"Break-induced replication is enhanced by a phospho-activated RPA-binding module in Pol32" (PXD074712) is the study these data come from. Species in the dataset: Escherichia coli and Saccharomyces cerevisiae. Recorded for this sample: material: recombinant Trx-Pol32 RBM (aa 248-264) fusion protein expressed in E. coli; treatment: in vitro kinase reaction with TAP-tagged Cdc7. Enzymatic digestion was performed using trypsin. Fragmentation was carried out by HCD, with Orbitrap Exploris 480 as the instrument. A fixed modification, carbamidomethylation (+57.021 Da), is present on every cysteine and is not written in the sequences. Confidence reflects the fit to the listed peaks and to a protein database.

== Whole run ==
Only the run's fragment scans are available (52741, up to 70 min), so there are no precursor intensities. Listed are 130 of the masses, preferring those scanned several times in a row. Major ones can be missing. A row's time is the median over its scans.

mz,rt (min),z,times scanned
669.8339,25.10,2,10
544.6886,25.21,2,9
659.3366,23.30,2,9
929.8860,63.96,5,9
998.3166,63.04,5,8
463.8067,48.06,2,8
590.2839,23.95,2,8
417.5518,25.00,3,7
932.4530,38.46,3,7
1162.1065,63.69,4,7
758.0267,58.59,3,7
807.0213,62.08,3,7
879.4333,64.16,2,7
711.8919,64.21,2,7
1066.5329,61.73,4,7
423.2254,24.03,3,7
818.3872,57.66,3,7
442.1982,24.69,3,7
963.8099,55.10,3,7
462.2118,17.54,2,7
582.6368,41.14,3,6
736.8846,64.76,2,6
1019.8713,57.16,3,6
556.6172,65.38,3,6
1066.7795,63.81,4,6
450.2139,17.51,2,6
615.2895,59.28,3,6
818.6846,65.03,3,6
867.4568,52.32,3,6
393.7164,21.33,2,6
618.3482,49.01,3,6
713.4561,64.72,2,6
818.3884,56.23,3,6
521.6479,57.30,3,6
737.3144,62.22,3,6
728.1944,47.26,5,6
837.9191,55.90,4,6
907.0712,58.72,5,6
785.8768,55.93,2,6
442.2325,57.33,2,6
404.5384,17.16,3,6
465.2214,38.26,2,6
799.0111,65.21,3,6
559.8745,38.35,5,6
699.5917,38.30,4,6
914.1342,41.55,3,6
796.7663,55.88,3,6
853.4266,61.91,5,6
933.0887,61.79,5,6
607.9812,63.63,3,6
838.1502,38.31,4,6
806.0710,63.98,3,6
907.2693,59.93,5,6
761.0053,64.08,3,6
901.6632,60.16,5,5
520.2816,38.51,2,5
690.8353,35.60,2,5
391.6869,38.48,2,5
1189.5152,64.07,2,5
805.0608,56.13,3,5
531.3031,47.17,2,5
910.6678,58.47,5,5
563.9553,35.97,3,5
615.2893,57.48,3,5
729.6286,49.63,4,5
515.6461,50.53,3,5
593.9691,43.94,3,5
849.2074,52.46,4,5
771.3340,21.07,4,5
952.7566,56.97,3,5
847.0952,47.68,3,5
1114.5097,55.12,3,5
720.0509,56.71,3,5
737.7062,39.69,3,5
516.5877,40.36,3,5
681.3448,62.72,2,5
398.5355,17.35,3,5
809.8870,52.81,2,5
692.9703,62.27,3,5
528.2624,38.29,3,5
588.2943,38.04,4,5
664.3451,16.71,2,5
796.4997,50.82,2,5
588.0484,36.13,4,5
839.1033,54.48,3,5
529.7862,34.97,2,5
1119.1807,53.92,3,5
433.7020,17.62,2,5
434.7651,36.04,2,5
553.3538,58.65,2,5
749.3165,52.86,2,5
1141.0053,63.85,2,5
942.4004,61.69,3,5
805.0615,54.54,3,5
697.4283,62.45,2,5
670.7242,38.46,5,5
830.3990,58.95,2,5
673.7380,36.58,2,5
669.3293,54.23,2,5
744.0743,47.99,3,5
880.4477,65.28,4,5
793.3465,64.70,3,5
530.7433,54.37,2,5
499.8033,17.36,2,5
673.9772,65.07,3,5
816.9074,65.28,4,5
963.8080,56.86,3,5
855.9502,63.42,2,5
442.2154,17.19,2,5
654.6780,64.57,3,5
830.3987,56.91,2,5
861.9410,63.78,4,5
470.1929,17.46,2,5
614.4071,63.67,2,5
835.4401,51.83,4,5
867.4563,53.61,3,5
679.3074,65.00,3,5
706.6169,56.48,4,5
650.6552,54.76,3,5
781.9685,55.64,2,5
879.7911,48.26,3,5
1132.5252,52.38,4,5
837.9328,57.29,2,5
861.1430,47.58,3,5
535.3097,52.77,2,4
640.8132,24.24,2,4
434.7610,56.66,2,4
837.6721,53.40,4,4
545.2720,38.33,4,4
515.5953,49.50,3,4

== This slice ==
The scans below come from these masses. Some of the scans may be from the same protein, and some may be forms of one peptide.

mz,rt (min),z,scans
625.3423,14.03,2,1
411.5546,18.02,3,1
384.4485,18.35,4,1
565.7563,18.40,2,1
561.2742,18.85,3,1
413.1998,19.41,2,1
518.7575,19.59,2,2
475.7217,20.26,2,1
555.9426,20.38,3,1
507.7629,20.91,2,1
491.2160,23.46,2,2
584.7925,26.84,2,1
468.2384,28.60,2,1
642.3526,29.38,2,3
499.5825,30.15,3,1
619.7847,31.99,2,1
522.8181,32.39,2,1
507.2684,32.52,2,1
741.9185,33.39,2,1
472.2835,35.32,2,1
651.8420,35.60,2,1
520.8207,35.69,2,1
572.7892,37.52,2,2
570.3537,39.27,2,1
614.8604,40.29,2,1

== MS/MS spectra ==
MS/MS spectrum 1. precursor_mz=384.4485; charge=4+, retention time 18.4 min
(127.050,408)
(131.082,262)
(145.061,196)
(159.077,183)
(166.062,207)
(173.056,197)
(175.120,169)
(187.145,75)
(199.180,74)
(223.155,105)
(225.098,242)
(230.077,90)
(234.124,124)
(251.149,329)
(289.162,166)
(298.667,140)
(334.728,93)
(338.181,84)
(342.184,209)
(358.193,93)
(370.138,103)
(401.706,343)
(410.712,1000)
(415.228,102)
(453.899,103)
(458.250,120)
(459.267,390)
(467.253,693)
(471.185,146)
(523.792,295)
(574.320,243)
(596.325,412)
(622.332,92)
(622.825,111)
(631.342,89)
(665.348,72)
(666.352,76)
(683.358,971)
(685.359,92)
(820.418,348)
Best hit: TGDNTLIHSHGINR (99%)
From: Hydrogenase-2 small chain (hybO, P69743)
Fragment annotation: 175.120 is y1, 289.162 is y2, 459.267 is y4, 596.325 is y5, 298.667 is y5++, 683.358 is y6, 342.184 is y6++, 820.418 is y7, 410.712 is y7++, 467.253 is y8++, 523.792 is y9++, 574.320 is y10++, 631.342 is y11++, 159.077 is b2, 665.348 is y6-H2O, 401.706 is y7-H2O++, 458.250 is y8-H2O++, 622.332 is y11-H2O++, 622.825 is y11-NH3++, 370.138 is b4-H2O, 471.185 is b5-H2O, 131.082 is a2, 145.061 is GD-CO internal, 173.056 is GD internal, 223.155 is IH-CO internal, 225.098 is HS internal, 230.077 is DN internal, 251.149 is IH internal, 338.181 is IHS internal

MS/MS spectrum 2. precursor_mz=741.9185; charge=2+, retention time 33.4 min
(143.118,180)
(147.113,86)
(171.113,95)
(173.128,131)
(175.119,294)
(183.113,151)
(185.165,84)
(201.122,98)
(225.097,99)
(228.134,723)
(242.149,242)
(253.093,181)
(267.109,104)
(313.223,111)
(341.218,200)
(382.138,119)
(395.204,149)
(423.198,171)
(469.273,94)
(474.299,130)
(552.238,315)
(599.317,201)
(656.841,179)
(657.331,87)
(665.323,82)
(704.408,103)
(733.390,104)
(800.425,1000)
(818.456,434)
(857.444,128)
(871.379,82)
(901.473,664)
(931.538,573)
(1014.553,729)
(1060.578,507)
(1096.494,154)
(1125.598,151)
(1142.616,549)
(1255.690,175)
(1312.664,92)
Best hit: GAVIQLTPQTEAVR (90%)
From: Protein AsmA (asmA, P28249)
Fragment annotation: 175.119 is y1, 800.425 is y7, 901.473 is y8, 1014.553 is y9, 1142.616 is y10, 1255.690 is y11, 228.134 is b3, 341.218 is b4, 469.273 is b5, 1125.598 is y10-NH3, 313.223 is a4, 143.118 is AV-CO internal, 171.113 is AV internal, 242.149 is IQ internal

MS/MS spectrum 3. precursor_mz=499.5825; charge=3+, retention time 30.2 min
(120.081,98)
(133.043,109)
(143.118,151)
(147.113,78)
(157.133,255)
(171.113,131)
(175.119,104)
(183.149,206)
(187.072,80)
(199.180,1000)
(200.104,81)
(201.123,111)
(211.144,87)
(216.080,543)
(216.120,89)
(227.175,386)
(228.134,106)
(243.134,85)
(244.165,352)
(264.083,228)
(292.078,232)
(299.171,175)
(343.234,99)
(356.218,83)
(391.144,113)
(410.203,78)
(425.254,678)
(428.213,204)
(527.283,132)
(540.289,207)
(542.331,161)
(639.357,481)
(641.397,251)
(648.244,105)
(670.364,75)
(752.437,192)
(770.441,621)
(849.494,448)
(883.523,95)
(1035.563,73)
Best hit: CMVAGEPIVDHIR (99%)
From: Hydrogenase-2 small chain (hybO, P69743)
Fragment annotation: 175.119 is y1, 425.254 is y3, 540.289 is y4, 639.357 is y5, 752.437 is y6, 849.494 is y7, 1035.563 is y9, 292.078 is b2, 391.144 is b3, 648.244 is b6, 133.043 is a1, 264.083 is a2, 228.134 is VAG internal

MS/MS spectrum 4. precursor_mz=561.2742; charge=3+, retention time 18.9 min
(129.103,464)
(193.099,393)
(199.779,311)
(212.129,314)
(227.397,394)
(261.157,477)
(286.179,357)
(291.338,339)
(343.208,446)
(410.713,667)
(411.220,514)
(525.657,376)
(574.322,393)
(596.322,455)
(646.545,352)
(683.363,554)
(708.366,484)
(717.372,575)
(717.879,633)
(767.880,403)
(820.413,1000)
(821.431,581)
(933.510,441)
Against scan 1, this peptide measures about 147.04 Da heavier. Recurring here: that scan's y5, y6, y7, y7++ and y10++.
Best hit: M(ox)TGDNTLIHSHGINR (99%)
From: Hydrogenase-2 small chain (hybO, P69743)
Fragment annotation: 596.322 is y5, 683.363 is y6, 820.413 is y7, 410.713 is y7++, 933.510 is y8, 574.322 is y10++, 717.372 is y13++, 767.880 is y14++, 708.366 is y13-H2O++, 717.879 is y13++ 13C

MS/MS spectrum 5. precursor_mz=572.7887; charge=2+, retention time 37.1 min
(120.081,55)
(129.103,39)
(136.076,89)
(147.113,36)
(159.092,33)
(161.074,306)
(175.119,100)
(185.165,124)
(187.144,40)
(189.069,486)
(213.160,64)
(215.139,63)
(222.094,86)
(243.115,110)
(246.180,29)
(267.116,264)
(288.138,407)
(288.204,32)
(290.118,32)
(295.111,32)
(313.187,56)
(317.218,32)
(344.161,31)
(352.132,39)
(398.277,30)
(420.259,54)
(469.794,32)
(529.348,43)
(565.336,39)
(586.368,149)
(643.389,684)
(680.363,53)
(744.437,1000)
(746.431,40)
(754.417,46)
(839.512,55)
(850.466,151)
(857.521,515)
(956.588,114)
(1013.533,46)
Best hit: MYGIDGYVVK (90%)
From: Cytochrome bd-I ubiquinol oxidase subunit 2 (cydB, P0ABK4)
Fragment annotation: 147.113 is y1, 246.180 is y2, 565.336 is y5, 680.363 is y6, 850.466 is y8, 1013.533 is y9, 295.111 is b2, 352.132 is b3, 129.103 is y1-H2O, 267.116 is a2, 136.076 is immonium Y

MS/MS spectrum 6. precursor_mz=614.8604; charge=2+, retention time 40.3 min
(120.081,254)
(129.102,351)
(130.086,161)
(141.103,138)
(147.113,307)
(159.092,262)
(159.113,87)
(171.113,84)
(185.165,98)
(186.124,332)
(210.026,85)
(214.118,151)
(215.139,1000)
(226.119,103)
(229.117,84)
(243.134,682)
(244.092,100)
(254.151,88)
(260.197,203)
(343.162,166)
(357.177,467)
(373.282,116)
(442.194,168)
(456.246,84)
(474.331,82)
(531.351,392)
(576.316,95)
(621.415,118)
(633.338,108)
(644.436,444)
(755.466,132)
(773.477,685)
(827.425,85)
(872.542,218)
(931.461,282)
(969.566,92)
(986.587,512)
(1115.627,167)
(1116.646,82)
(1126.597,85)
Best hit: LENVEIGTILK (99%)
From: Protein AsmA (asmA, P28249)
Fragment annotation: 147.113 is y1, 260.197 is y2, 373.282 is y3, 474.331 is y4, 531.351 is y5, 644.436 is y6, 773.477 is y7, 872.542 is y8, 986.587 is y9, 1115.627 is y10, 243.134 is b2, 357.177 is b3, 456.246 is b4, 129.102 is y1-H2O, 130.086 is y1-NH3, 755.466 is y7-H2O, 969.566 is y9-NH3, 215.139 is a2, 171.113 is IG internal, 186.124 is NV-CO internal, 214.118 is NV internal, 229.117 is VE internal, 244.092 is EN internal, 343.162 is ENV internal

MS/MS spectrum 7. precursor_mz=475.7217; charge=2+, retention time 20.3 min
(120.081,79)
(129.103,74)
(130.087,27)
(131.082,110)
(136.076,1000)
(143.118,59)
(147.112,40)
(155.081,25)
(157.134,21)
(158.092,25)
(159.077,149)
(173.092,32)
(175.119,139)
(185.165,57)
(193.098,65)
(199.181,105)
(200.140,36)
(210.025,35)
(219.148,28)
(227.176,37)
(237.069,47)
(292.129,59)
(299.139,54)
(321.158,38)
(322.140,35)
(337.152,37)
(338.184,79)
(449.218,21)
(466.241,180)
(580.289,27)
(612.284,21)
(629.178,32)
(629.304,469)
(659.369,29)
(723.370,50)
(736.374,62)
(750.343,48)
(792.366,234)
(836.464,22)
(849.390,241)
Best hit: TGYYQYR (99%)
From: Phosphoethanolamine transferase EptC (eptC, P0CB39)
Fragment annotation: 175.119 is y1, 338.184 is y2, 466.241 is y3, 629.304 is y4, 792.366 is y5, 849.390 is y6, 159.077 is b2, 322.140 is b3, 158.092 is y1-NH3, 321.158 is y2-NH3, 449.218 is y3-NH3, 612.284 is y4-NH3, 131.082 is a2, 292.129 is YQ internal, 136.076 is immonium Y

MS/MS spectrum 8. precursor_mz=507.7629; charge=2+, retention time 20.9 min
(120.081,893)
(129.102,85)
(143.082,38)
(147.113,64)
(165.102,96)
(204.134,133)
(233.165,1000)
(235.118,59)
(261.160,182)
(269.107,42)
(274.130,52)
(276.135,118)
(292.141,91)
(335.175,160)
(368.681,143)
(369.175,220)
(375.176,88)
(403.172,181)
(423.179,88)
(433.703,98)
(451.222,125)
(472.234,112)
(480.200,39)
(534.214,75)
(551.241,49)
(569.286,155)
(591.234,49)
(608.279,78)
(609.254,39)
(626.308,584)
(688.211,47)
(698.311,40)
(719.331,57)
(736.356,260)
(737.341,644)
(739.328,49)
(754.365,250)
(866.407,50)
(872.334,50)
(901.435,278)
Best hit: unidentified

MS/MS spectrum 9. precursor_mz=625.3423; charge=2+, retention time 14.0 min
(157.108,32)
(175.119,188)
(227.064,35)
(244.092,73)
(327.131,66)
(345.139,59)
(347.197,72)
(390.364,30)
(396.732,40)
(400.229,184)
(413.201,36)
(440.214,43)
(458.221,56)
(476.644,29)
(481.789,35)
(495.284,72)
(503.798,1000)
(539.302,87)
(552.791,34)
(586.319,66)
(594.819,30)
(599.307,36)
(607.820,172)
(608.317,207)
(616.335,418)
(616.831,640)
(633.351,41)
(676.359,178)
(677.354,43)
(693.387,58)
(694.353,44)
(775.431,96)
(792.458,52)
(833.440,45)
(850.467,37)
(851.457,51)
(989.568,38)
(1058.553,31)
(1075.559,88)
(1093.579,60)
Best hit: QDTIVHRPQR (99%)
From: Ribosome rescue factor SmrB (smrB, P0A8B2)
Fragment annotation: 175.119 is y1, 400.229 is y3, 693.387 is y5, 347.197 is y5++, 792.458 is y6, 396.732 is y6++, 503.798 is y8++, 244.092 is b2, 345.139 is b3, 458.221 is b4, 694.353 is b6, 1075.559 is b9, 157.108 is y1-H2O, 539.302 is y4-NH3, 676.359 is y5-NH3, 775.431 is y6-NH3, 989.568 is y8-NH3, 495.284 is y8-NH3++, 227.064 is b2-NH3, 327.131 is b3-H2O, 440.214 is b4-H2O, 616.335 is precursor-H2O++, 616.831 is precursor-NH3++

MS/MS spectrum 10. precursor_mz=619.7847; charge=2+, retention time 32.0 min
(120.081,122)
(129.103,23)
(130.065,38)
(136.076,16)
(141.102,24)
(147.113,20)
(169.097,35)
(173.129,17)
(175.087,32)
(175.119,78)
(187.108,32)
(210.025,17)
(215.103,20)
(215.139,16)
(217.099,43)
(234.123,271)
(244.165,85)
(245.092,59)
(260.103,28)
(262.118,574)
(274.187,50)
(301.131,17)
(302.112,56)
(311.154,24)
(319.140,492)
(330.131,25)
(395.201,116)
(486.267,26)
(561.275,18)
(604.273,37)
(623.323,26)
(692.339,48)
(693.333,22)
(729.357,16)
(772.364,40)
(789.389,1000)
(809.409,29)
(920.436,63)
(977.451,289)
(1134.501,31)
Best hit: NFGMPAPEGYR (99%)
From: Acetyl-coenzyme A carboxylase carboxyl transferase subunit alpha (accA, P0ABD6)
Fragment annotation: 175.119 is y1, 395.201 is y3, 311.154 is y5++, 692.339 is y6, 789.389 is y7, 920.436 is y8, 977.451 is y9, 262.118 is b2, 319.140 is b3, 604.273 is y5-NH3, 772.364 is y7-NH3, 245.092 is b2-NH3, 301.131 is b3-H2O, 302.112 is b3-NH3, 234.123 is a2, 141.102 is PA-CO internal, 169.097 is PA internal, 120.081 is immonium F, 136.076 is immonium Y

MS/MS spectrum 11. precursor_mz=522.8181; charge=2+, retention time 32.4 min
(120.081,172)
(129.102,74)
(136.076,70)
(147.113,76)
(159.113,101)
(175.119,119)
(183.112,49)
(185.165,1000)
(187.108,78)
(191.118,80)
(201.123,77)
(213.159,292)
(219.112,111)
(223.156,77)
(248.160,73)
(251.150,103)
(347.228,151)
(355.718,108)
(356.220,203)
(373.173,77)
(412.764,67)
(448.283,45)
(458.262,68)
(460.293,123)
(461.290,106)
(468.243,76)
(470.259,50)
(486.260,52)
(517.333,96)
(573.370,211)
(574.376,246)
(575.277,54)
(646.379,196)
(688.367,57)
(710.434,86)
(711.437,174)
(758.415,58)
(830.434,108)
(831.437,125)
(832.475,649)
Best hit: LVSVEGIVTK (99%)
From: DNA replication licensing factor MCM3 (MCM3, P24279, Saccharomyces cerevisiae)
Fragment annotation: 147.113 is y1, 248.160 is y2, 347.228 is y3, 517.333 is y5, 646.379 is y6, 832.475 is y8, 213.159 is b2, 129.102 is y1-H2O, 185.165 is a2, 159.113 is VS-CO internal, 183.112 is VT-H2O internal, 187.108 is VS internal, 201.123 is VT internal, 373.173 is SVEG internal

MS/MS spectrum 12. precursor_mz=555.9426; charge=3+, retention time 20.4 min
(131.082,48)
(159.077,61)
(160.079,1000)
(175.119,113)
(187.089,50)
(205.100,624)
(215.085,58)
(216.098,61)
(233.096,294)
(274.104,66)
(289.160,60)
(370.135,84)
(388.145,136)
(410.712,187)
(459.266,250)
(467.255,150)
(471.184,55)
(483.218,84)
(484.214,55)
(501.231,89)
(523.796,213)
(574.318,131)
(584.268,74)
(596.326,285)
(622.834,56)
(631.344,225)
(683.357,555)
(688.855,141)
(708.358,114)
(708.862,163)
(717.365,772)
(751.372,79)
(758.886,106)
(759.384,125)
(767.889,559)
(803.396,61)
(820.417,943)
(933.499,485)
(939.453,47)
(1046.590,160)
Against scan 4, the neutral mass is about 15.99 Da lighter. Shared peaks include that scan's y5, y6, y7, y7++, y8, y10++, y13++ and y14++.
Best hit: MTGDNTLIHSHGINR (99%)
From: Hydrogenase-2 small chain (hybO, P69743)
Fragment annotation: 175.119 is y1, 289.160 is y2, 459.266 is y4, 596.326 is y5, 683.357 is y6, 820.417 is y7, 410.712 is y7++, 933.499 is y8, 467.255 is y8++, 1046.590 is y9, 523.796 is y9++, 574.318 is y10++, 631.344 is y11++, 688.855 is y12++, 717.365 is y13++, 767.889 is y14++, 233.096 is b2, 803.396 is y7-NH3, 622.834 is y11-NH3++, 708.358 is y13-H2O++, 758.886 is y14-H2O++, 759.384 is y14-NH3++, 215.085 is b2-H2O, 205.100 is a2, 131.082 is TG-CO internal, 159.077 is TG internal, 216.098 is NT internal, 274.104 is TGD internal, 388.145 is TGDN internal, 708.862 is y13-H2O++ 13C

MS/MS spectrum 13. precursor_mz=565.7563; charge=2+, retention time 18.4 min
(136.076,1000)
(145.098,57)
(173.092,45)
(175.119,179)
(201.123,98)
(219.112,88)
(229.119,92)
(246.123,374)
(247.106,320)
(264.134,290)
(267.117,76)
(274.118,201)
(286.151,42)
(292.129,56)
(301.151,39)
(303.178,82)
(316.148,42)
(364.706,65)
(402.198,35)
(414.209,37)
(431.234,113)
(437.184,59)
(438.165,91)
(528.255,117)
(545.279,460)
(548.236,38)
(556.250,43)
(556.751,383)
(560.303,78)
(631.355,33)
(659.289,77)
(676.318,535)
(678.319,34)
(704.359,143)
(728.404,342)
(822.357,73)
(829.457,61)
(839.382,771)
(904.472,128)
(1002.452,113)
Best hit: QYYMNQQR (99%)
From: Phosphoethanolamine transferase EptC (eptC, P0CB39)
Fragment annotation: 175.119 is y1, 303.178 is y2, 431.234 is y3, 545.279 is y4, 676.318 is y5, 839.382 is y6, 1002.452 is y7, 292.129 is b2, 286.151 is y2-NH3, 414.209 is y3-NH3, 528.255 is y4-NH3, 659.289 is y5-NH3, 822.357 is y6-NH3, 274.118 is b2-H2O, 437.184 is b3-H2O, 438.165 is b3-NH3, 264.134 is a2, 556.751 is precursor-H2O++, 136.076 is immonium Y

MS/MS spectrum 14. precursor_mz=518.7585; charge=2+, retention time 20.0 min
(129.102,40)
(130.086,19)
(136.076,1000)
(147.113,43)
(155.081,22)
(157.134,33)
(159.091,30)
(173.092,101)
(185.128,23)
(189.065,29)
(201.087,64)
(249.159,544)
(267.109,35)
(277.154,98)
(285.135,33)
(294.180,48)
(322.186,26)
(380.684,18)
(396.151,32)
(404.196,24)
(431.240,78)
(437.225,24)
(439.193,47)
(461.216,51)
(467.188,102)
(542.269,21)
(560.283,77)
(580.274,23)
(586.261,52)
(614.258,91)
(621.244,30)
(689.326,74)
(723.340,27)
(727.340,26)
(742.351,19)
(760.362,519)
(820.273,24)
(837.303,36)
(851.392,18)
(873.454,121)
Best hit: YLAEEHFK (99%)
From: Asparagine--tRNA ligase (asnS, P0A8M0)
Fragment annotation: 147.113 is y1, 294.180 is y2, 431.240 is y3, 560.283 is y4, 689.326 is y5, 760.362 is y6, 380.684 is y6++, 873.454 is y7, 437.225 is y7++, 277.154 is b2, 129.102 is y1-H2O, 130.086 is y1-NH3, 542.269 is y4-H2O, 742.351 is y6-H2O, 249.159 is a2, 157.134 is LA-CO internal, 173.092 is AE-CO internal, 185.128 is LA internal, 201.087 is AE internal, 267.109 is EH internal, 285.135 is HF internal, 396.151 is EEH internal, 467.188 is AEEH internal, 136.076 is immonium Y

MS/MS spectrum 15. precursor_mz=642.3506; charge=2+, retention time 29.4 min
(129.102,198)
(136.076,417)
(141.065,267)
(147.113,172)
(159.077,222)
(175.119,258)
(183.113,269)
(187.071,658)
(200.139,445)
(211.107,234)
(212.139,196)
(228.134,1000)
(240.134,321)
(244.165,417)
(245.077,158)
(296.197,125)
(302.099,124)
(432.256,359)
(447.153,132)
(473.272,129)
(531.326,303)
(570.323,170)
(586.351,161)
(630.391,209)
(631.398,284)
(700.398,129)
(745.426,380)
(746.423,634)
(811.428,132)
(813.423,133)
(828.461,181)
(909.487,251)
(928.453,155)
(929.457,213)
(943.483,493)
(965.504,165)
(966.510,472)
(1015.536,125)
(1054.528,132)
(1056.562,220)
Best hit: LNIDQNLGTAPK (75%)
Fragment annotation: 147.113 is y1, 244.165 is y2, 473.272 is y5, 586.351 is y6, 700.398 is y7, 828.461 is y8, 943.483 is y9, 1056.562 is y10, 228.134 is b2, 811.428 is b7, 129.102 is y1-H2O, 211.107 is b2-NH3, 200.139 is a2

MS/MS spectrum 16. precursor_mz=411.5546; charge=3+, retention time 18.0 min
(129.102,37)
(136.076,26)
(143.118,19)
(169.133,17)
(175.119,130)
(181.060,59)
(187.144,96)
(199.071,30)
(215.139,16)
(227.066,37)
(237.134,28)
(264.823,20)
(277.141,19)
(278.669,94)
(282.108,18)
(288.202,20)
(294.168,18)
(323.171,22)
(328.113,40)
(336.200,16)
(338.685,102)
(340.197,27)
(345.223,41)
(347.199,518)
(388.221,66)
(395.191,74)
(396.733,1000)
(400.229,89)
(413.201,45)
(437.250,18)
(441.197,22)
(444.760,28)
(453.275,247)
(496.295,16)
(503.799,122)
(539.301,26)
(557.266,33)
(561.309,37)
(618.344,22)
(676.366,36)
Compared with scan 9, the neutral mass is about 17.03 Da lighter. Recurring here: that scan's y1, y3, y5++, y6++ and y8++. Shifted by that mass: that scan's b2 to 227.066, b3 to 328.113, b4 to 441.197.
Best hit: (pyro)-QDTIVHRPQR (99%)
From: Ribosome rescue factor SmrB (smrB, P0A8B2)
Fragment annotation: 175.119 is y1, 400.229 is y3, 278.669 is y4++, 347.199 is y5++, 396.733 is y6++, 453.275 is y7++, 503.799 is y8++, 336.200 is y8+++, 561.309 is y9++, 227.066 is b2, 328.113 is b3, 441.197 is b4, 539.301 is y4-NH3, 676.366 is y5-NH3, 338.685 is y5-NH3++, 388.221 is y6-NH3++, 444.760 is y7-NH3++, 199.071 is a2, 413.201 is a4, 187.144 is TI-CO internal, 215.139 is TI internal, 237.134 is VH internal, 294.168 is HR internal

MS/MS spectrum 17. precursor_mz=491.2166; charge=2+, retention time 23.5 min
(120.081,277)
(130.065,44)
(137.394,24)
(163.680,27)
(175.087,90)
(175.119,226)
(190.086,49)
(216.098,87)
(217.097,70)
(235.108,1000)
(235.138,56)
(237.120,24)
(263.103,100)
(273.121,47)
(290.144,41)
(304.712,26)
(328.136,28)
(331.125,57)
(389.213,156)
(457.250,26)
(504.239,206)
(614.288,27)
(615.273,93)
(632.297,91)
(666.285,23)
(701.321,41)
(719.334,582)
Best hit: DFSQDVDR (99%)
From: Phosphoethanolamine transferase EptC (eptC, P0CB39)
Fragment annotation: 175.119 is y1, 290.144 is y2, 389.213 is y3, 504.239 is y4, 632.297 is y5, 719.334 is y6, 263.103 is b2, 273.121 is y2-NH3, 614.288 is y5-H2O, 615.273 is y5-NH3, 701.321 is y6-H2O, 235.108 is a2, 216.098 is SQ internal, 331.125 is SQD internal, 120.081 is immonium F

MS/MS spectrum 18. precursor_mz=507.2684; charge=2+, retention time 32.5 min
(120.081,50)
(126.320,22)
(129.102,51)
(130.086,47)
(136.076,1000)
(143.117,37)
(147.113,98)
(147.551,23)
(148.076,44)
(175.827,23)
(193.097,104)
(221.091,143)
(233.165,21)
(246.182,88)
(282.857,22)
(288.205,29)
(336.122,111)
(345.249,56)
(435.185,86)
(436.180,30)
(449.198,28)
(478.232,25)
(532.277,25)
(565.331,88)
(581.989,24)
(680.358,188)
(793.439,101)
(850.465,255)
Against scan 5, the neutral mass is about 131.04 Da lighter. Shared peaks include scan 5's y1, y2, y5, y6 and y8. Moved by the same mass: that scan's b3 to 221.091 (b2 here).
Best hit: YGIDGYVVK (99%)
From: Cytochrome bd-I ubiquinol oxidase subunit 2 (cydB, P0ABK4)
Fragment annotation: 147.113 is y1, 246.182 is y2, 345.249 is y3, 565.331 is y5, 680.358 is y6, 793.439 is y7, 850.465 is y8, 221.091 is b2, 449.198 is b4, 129.102 is y1-H2O, 130.086 is y1-NH3, 193.097 is a2, 435.185 is DGYV internal, 136.076 is immonium Y

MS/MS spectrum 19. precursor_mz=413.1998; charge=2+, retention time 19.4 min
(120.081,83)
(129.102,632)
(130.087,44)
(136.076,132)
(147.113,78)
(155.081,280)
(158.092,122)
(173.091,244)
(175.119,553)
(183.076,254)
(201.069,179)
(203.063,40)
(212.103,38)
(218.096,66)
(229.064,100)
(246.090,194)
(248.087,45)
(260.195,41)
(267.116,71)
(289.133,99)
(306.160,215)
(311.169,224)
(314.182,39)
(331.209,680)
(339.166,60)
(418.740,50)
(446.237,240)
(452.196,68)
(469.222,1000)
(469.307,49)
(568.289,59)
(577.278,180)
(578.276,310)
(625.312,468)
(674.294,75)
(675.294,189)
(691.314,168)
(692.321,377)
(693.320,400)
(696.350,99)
Best hit: EAGVYMR (99%)
From: Large ribosomal subunit protein uL10 (rplJ, P0A7J5)
Fragment annotation: 175.119 is y1, 306.160 is y2, 469.222 is y3, 568.289 is y4, 625.312 is y5, 696.350 is y6, 158.092 is y1-NH3, 289.133 is y2-NH3, 452.196 is y3-NH3, 183.076 is b2-H2O, 339.166 is b4-H2O, 173.091 is a2, 136.076 is immonium Y
Likely interfering peptide: MNMDGVR, 2+, precursor 411.68. Ions: 246.090 is b2, 331.209 is y3, 446.237 is y4, 577.278 is y5, 691.314 is y6

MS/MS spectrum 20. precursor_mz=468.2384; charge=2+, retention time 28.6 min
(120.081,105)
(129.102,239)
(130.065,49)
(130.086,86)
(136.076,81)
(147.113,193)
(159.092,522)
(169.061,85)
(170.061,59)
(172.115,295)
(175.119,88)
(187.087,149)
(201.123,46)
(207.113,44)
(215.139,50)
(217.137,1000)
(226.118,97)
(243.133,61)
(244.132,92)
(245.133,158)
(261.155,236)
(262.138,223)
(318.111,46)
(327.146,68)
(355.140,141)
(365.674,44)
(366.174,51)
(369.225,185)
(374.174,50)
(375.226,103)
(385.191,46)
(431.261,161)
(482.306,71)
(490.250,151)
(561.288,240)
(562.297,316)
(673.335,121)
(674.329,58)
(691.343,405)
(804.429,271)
Best hit: MLEMGLNK (99%)
From: Asparagine--tRNA ligase (asnS, P0A8M0)
Fragment annotation: 147.113 is y1, 261.155 is y2, 431.261 is y4, 562.297 is y5, 691.343 is y6, 804.429 is y7, 245.133 is b2, 374.174 is b3, 129.102 is y1-H2O, 130.086 is y1-NH3, 244.132 is y2-NH3, 673.335 is y6-H2O, 217.137 is a2, 215.139 is LE-CO internal, 243.133 is LE internal, 318.111 is EMG internal

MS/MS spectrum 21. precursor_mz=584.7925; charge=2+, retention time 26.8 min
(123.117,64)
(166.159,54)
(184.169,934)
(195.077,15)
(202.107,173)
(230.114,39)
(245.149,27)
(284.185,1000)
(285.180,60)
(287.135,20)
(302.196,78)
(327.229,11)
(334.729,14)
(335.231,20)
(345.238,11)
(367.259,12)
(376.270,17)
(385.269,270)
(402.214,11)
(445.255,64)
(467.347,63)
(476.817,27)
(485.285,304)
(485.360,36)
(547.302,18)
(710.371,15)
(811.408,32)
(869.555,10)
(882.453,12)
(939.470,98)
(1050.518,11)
Best hit: TQGATYLQMR (90%)
From: Cytochrome bd-I ubiquinol oxidase subunit 2 (cydB, P0ABK4)
Fragment annotation: 547.302 is y4, 710.371 is y5, 811.408 is y6, 882.453 is y7, 939.470 is y8, 230.114 is b2, 287.135 is b3, 1050.518 is y9-NH3

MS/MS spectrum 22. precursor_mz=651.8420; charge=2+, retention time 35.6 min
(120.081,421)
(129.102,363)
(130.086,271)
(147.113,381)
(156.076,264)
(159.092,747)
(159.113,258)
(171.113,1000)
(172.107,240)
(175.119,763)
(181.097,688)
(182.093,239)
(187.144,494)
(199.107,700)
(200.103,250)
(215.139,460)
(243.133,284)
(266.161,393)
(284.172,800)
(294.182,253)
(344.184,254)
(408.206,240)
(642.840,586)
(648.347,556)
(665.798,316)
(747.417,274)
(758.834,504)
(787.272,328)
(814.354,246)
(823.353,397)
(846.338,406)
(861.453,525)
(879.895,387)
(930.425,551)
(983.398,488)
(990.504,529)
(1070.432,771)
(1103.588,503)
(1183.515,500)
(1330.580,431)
Best hit: QALENVSTWVR (99%)
From: Protein HemX (hemX, P09127)
Fragment annotation: 175.119 is y1, 648.347 is y5, 747.417 is y6, 861.453 is y7, 990.504 is y8, 1103.588 is y9, 200.103 is b2, 182.093 is b2-H2O, 172.107 is a2, 642.840 is precursor-H2O++, 159.092 is immonium W

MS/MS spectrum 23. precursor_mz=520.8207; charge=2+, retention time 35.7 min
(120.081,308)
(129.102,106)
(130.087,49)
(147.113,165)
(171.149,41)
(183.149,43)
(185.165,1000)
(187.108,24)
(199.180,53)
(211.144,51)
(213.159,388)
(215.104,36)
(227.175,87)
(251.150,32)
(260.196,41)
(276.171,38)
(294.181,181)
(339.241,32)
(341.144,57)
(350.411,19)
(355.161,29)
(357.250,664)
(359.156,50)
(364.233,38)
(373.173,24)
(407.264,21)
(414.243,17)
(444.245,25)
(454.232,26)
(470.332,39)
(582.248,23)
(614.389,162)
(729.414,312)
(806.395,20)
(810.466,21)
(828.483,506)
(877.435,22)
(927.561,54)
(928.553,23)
Best hit: LVVDGSIPLK (99%)
From: Hydrogenase-2 small chain (hybO, P69743)
Fragment annotation: 147.113 is y1, 260.196 is y2, 357.250 is y3, 470.332 is y4, 614.389 is y6, 729.414 is y7, 828.483 is y8, 213.159 is b2, 129.102 is y1-H2O, 130.087 is y1-NH3, 339.241 is y3-H2O, 810.466 is y8-H2O, 185.165 is a2, 183.149 is IP-CO internal, 187.108 is VD-CO internal, 211.144 is IP internal, 215.104 is VD internal, 359.156 is VDGS internal, 373.173 is DGSI internal

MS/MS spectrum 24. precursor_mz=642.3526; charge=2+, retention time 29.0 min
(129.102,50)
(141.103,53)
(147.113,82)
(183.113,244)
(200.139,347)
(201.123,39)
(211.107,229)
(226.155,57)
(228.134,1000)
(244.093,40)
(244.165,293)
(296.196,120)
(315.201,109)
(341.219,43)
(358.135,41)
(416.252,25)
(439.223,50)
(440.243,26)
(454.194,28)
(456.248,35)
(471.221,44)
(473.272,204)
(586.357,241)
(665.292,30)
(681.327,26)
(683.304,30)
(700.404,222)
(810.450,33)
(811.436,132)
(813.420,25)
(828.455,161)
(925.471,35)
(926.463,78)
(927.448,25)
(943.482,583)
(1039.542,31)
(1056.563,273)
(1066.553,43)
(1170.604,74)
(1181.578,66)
Best hit: LNIDQNLGTAPK (75%)
Fragment annotation: 147.113 is y1, 244.165 is y2, 315.201 is y3, 416.252 is y4, 473.272 is y5, 586.357 is y6, 700.404 is y7, 828.455 is y8, 943.482 is y9, 1056.563 is y10, 1170.604 is y11, 228.134 is b2, 341.219 is b3, 456.248 is b4, 811.436 is b7, 129.102 is y1-H2O, 226.155 is y2-H2O, 810.450 is y8-H2O, 925.471 is y9-H2O, 926.463 is y9-NH3, 1039.542 is y10-NH3, 211.107 is b2-NH3, 439.223 is b4-NH3, 681.327 is b6-NH3, 200.139 is a2, 244.093 is DQ internal, 358.135 is DQN internal, 471.221 is NIDQ internal

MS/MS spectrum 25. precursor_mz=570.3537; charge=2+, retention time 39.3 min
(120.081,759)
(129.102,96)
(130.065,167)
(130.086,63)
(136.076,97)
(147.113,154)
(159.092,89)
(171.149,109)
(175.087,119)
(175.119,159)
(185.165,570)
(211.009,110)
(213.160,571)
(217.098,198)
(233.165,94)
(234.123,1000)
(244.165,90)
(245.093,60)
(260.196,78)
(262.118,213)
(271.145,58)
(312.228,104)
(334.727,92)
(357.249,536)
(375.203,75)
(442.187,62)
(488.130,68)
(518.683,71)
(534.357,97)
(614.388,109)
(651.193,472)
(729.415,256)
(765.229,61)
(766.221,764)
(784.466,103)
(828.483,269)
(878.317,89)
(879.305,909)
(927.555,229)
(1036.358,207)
Compared with scan 23, the neutral mass is about 99.07 Da heavier. Shared peaks include scan 23's y1, y2, y3, y6, y7 and y8. Shifted by that mass: that scan's b2 to 312.228 (b3 here).
Best hit: VLVVDGSIPLK (99%)
From: Hydrogenase-2 small chain (hybO, P69743)
Fragment annotation: 147.113 is y1, 260.196 is y2, 357.249 is y3, 614.388 is y6, 729.415 is y7, 828.483 is y8, 927.555 is y9, 213.160 is b2, 312.228 is b3, 129.102 is y1-H2O, 130.086 is y1-NH3, 185.165 is a2

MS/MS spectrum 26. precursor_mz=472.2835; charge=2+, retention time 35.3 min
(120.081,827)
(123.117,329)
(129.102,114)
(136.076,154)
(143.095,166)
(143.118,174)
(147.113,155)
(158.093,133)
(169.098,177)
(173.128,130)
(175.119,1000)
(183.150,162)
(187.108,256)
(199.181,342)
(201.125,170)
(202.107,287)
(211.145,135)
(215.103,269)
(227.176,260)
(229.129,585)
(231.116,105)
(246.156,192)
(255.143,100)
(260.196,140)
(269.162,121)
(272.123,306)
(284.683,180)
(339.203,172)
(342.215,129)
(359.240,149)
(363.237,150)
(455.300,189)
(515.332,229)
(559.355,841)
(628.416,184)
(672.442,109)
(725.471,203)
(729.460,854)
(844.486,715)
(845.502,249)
Best hit: VDGLSIIAR (99%)
From: Putative uncharacterized protein YhiL (yhiL, P37629)
Fragment annotation: 175.119 is y1, 246.156 is y2, 359.240 is y3, 559.355 is y5, 672.442 is y6, 729.460 is y7, 844.486 is y8, 215.103 is b2, 272.123 is b3, 158.093 is y1-NH3, 229.129 is y2-NH3, 342.215 is y3-NH3, 455.300 is y4-NH3, 187.108 is a2, 173.128 is LS-CO internal, 199.181 is II-CO internal, 201.125 is LS internal, 227.176 is II internal

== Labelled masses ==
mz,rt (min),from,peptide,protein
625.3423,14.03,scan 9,QDTIVHRPQR,smrB
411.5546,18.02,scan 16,(pyro)-QDTIVHRPQR,smrB
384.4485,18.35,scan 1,TGDNTLIHSHGINR,hybO
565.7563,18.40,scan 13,QYYMNQQR,eptC
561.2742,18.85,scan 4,M(ox)TGDNTLIHSHGINR,hybO
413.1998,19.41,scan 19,EAGVYMR,rplJ
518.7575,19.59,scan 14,YLAEEHFK,asnS
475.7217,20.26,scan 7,TGYYQYR,eptC
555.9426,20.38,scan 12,MTGDNTLIHSHGINR,hybO
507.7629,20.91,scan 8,not assigned,-
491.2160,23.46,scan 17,DFSQDVDR,eptC
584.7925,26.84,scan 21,TQGATYLQMR,cydB
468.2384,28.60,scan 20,MLEMGLNK,asnS
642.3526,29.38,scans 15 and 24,LNIDQNLGTAPK (uncertain),-
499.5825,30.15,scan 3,CMVAGEPIVDHIR,hybO
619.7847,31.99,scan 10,NFGMPAPEGYR,accA
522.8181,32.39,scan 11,LVSVEGIVTK,MCM3
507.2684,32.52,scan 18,YGIDGYVVK,cydB
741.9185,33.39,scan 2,GAVIQLTPQTEAVR,asmA
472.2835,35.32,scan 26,VDGLSIIAR,yhiL
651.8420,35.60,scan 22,QALENVSTWVR,hemX
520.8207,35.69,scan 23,LVVDGSIPLK,hybO
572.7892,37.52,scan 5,MYGIDGYVVK,cydB
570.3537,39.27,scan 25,VLVVDGSIPLK,hybO
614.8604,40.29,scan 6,LENVEIGTILK,asmA

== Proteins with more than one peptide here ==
- Scans 1, 3, 4, 12, 23 and 25: 5 peptides of Hydrogenase-2 small chain (hybO, P69743). These scans cover residues 1-15, 114-124 and 130-142 of its 372 residues.
- Scans 2 and 6: 2 peptides of Protein AsmA (asmA, P28249). These scans cover residues 108-121 and 406-416 of its 617 residues.
- Scans 5, 18 and 21: 3 peptides of Cytochrome bd-I ubiquinol oxidase subunit 2 (cydB, P0ABK4). These scans cover residues 182-191 and 223-232 of its 379 residues.
- Scans 7, 13 and 17: 3 peptides of Phosphoethanolamine transferase EptC (eptC, P0CB39). These scans cover residues 200-206, 350-357 and 506-513 of its 577 residues.
- Scans 14 and 20: 2 peptides of Asparagine--tRNA ligase (asnS, P0A8M0). These scans cover residues 344-351 and 407-414 of its 466 residues.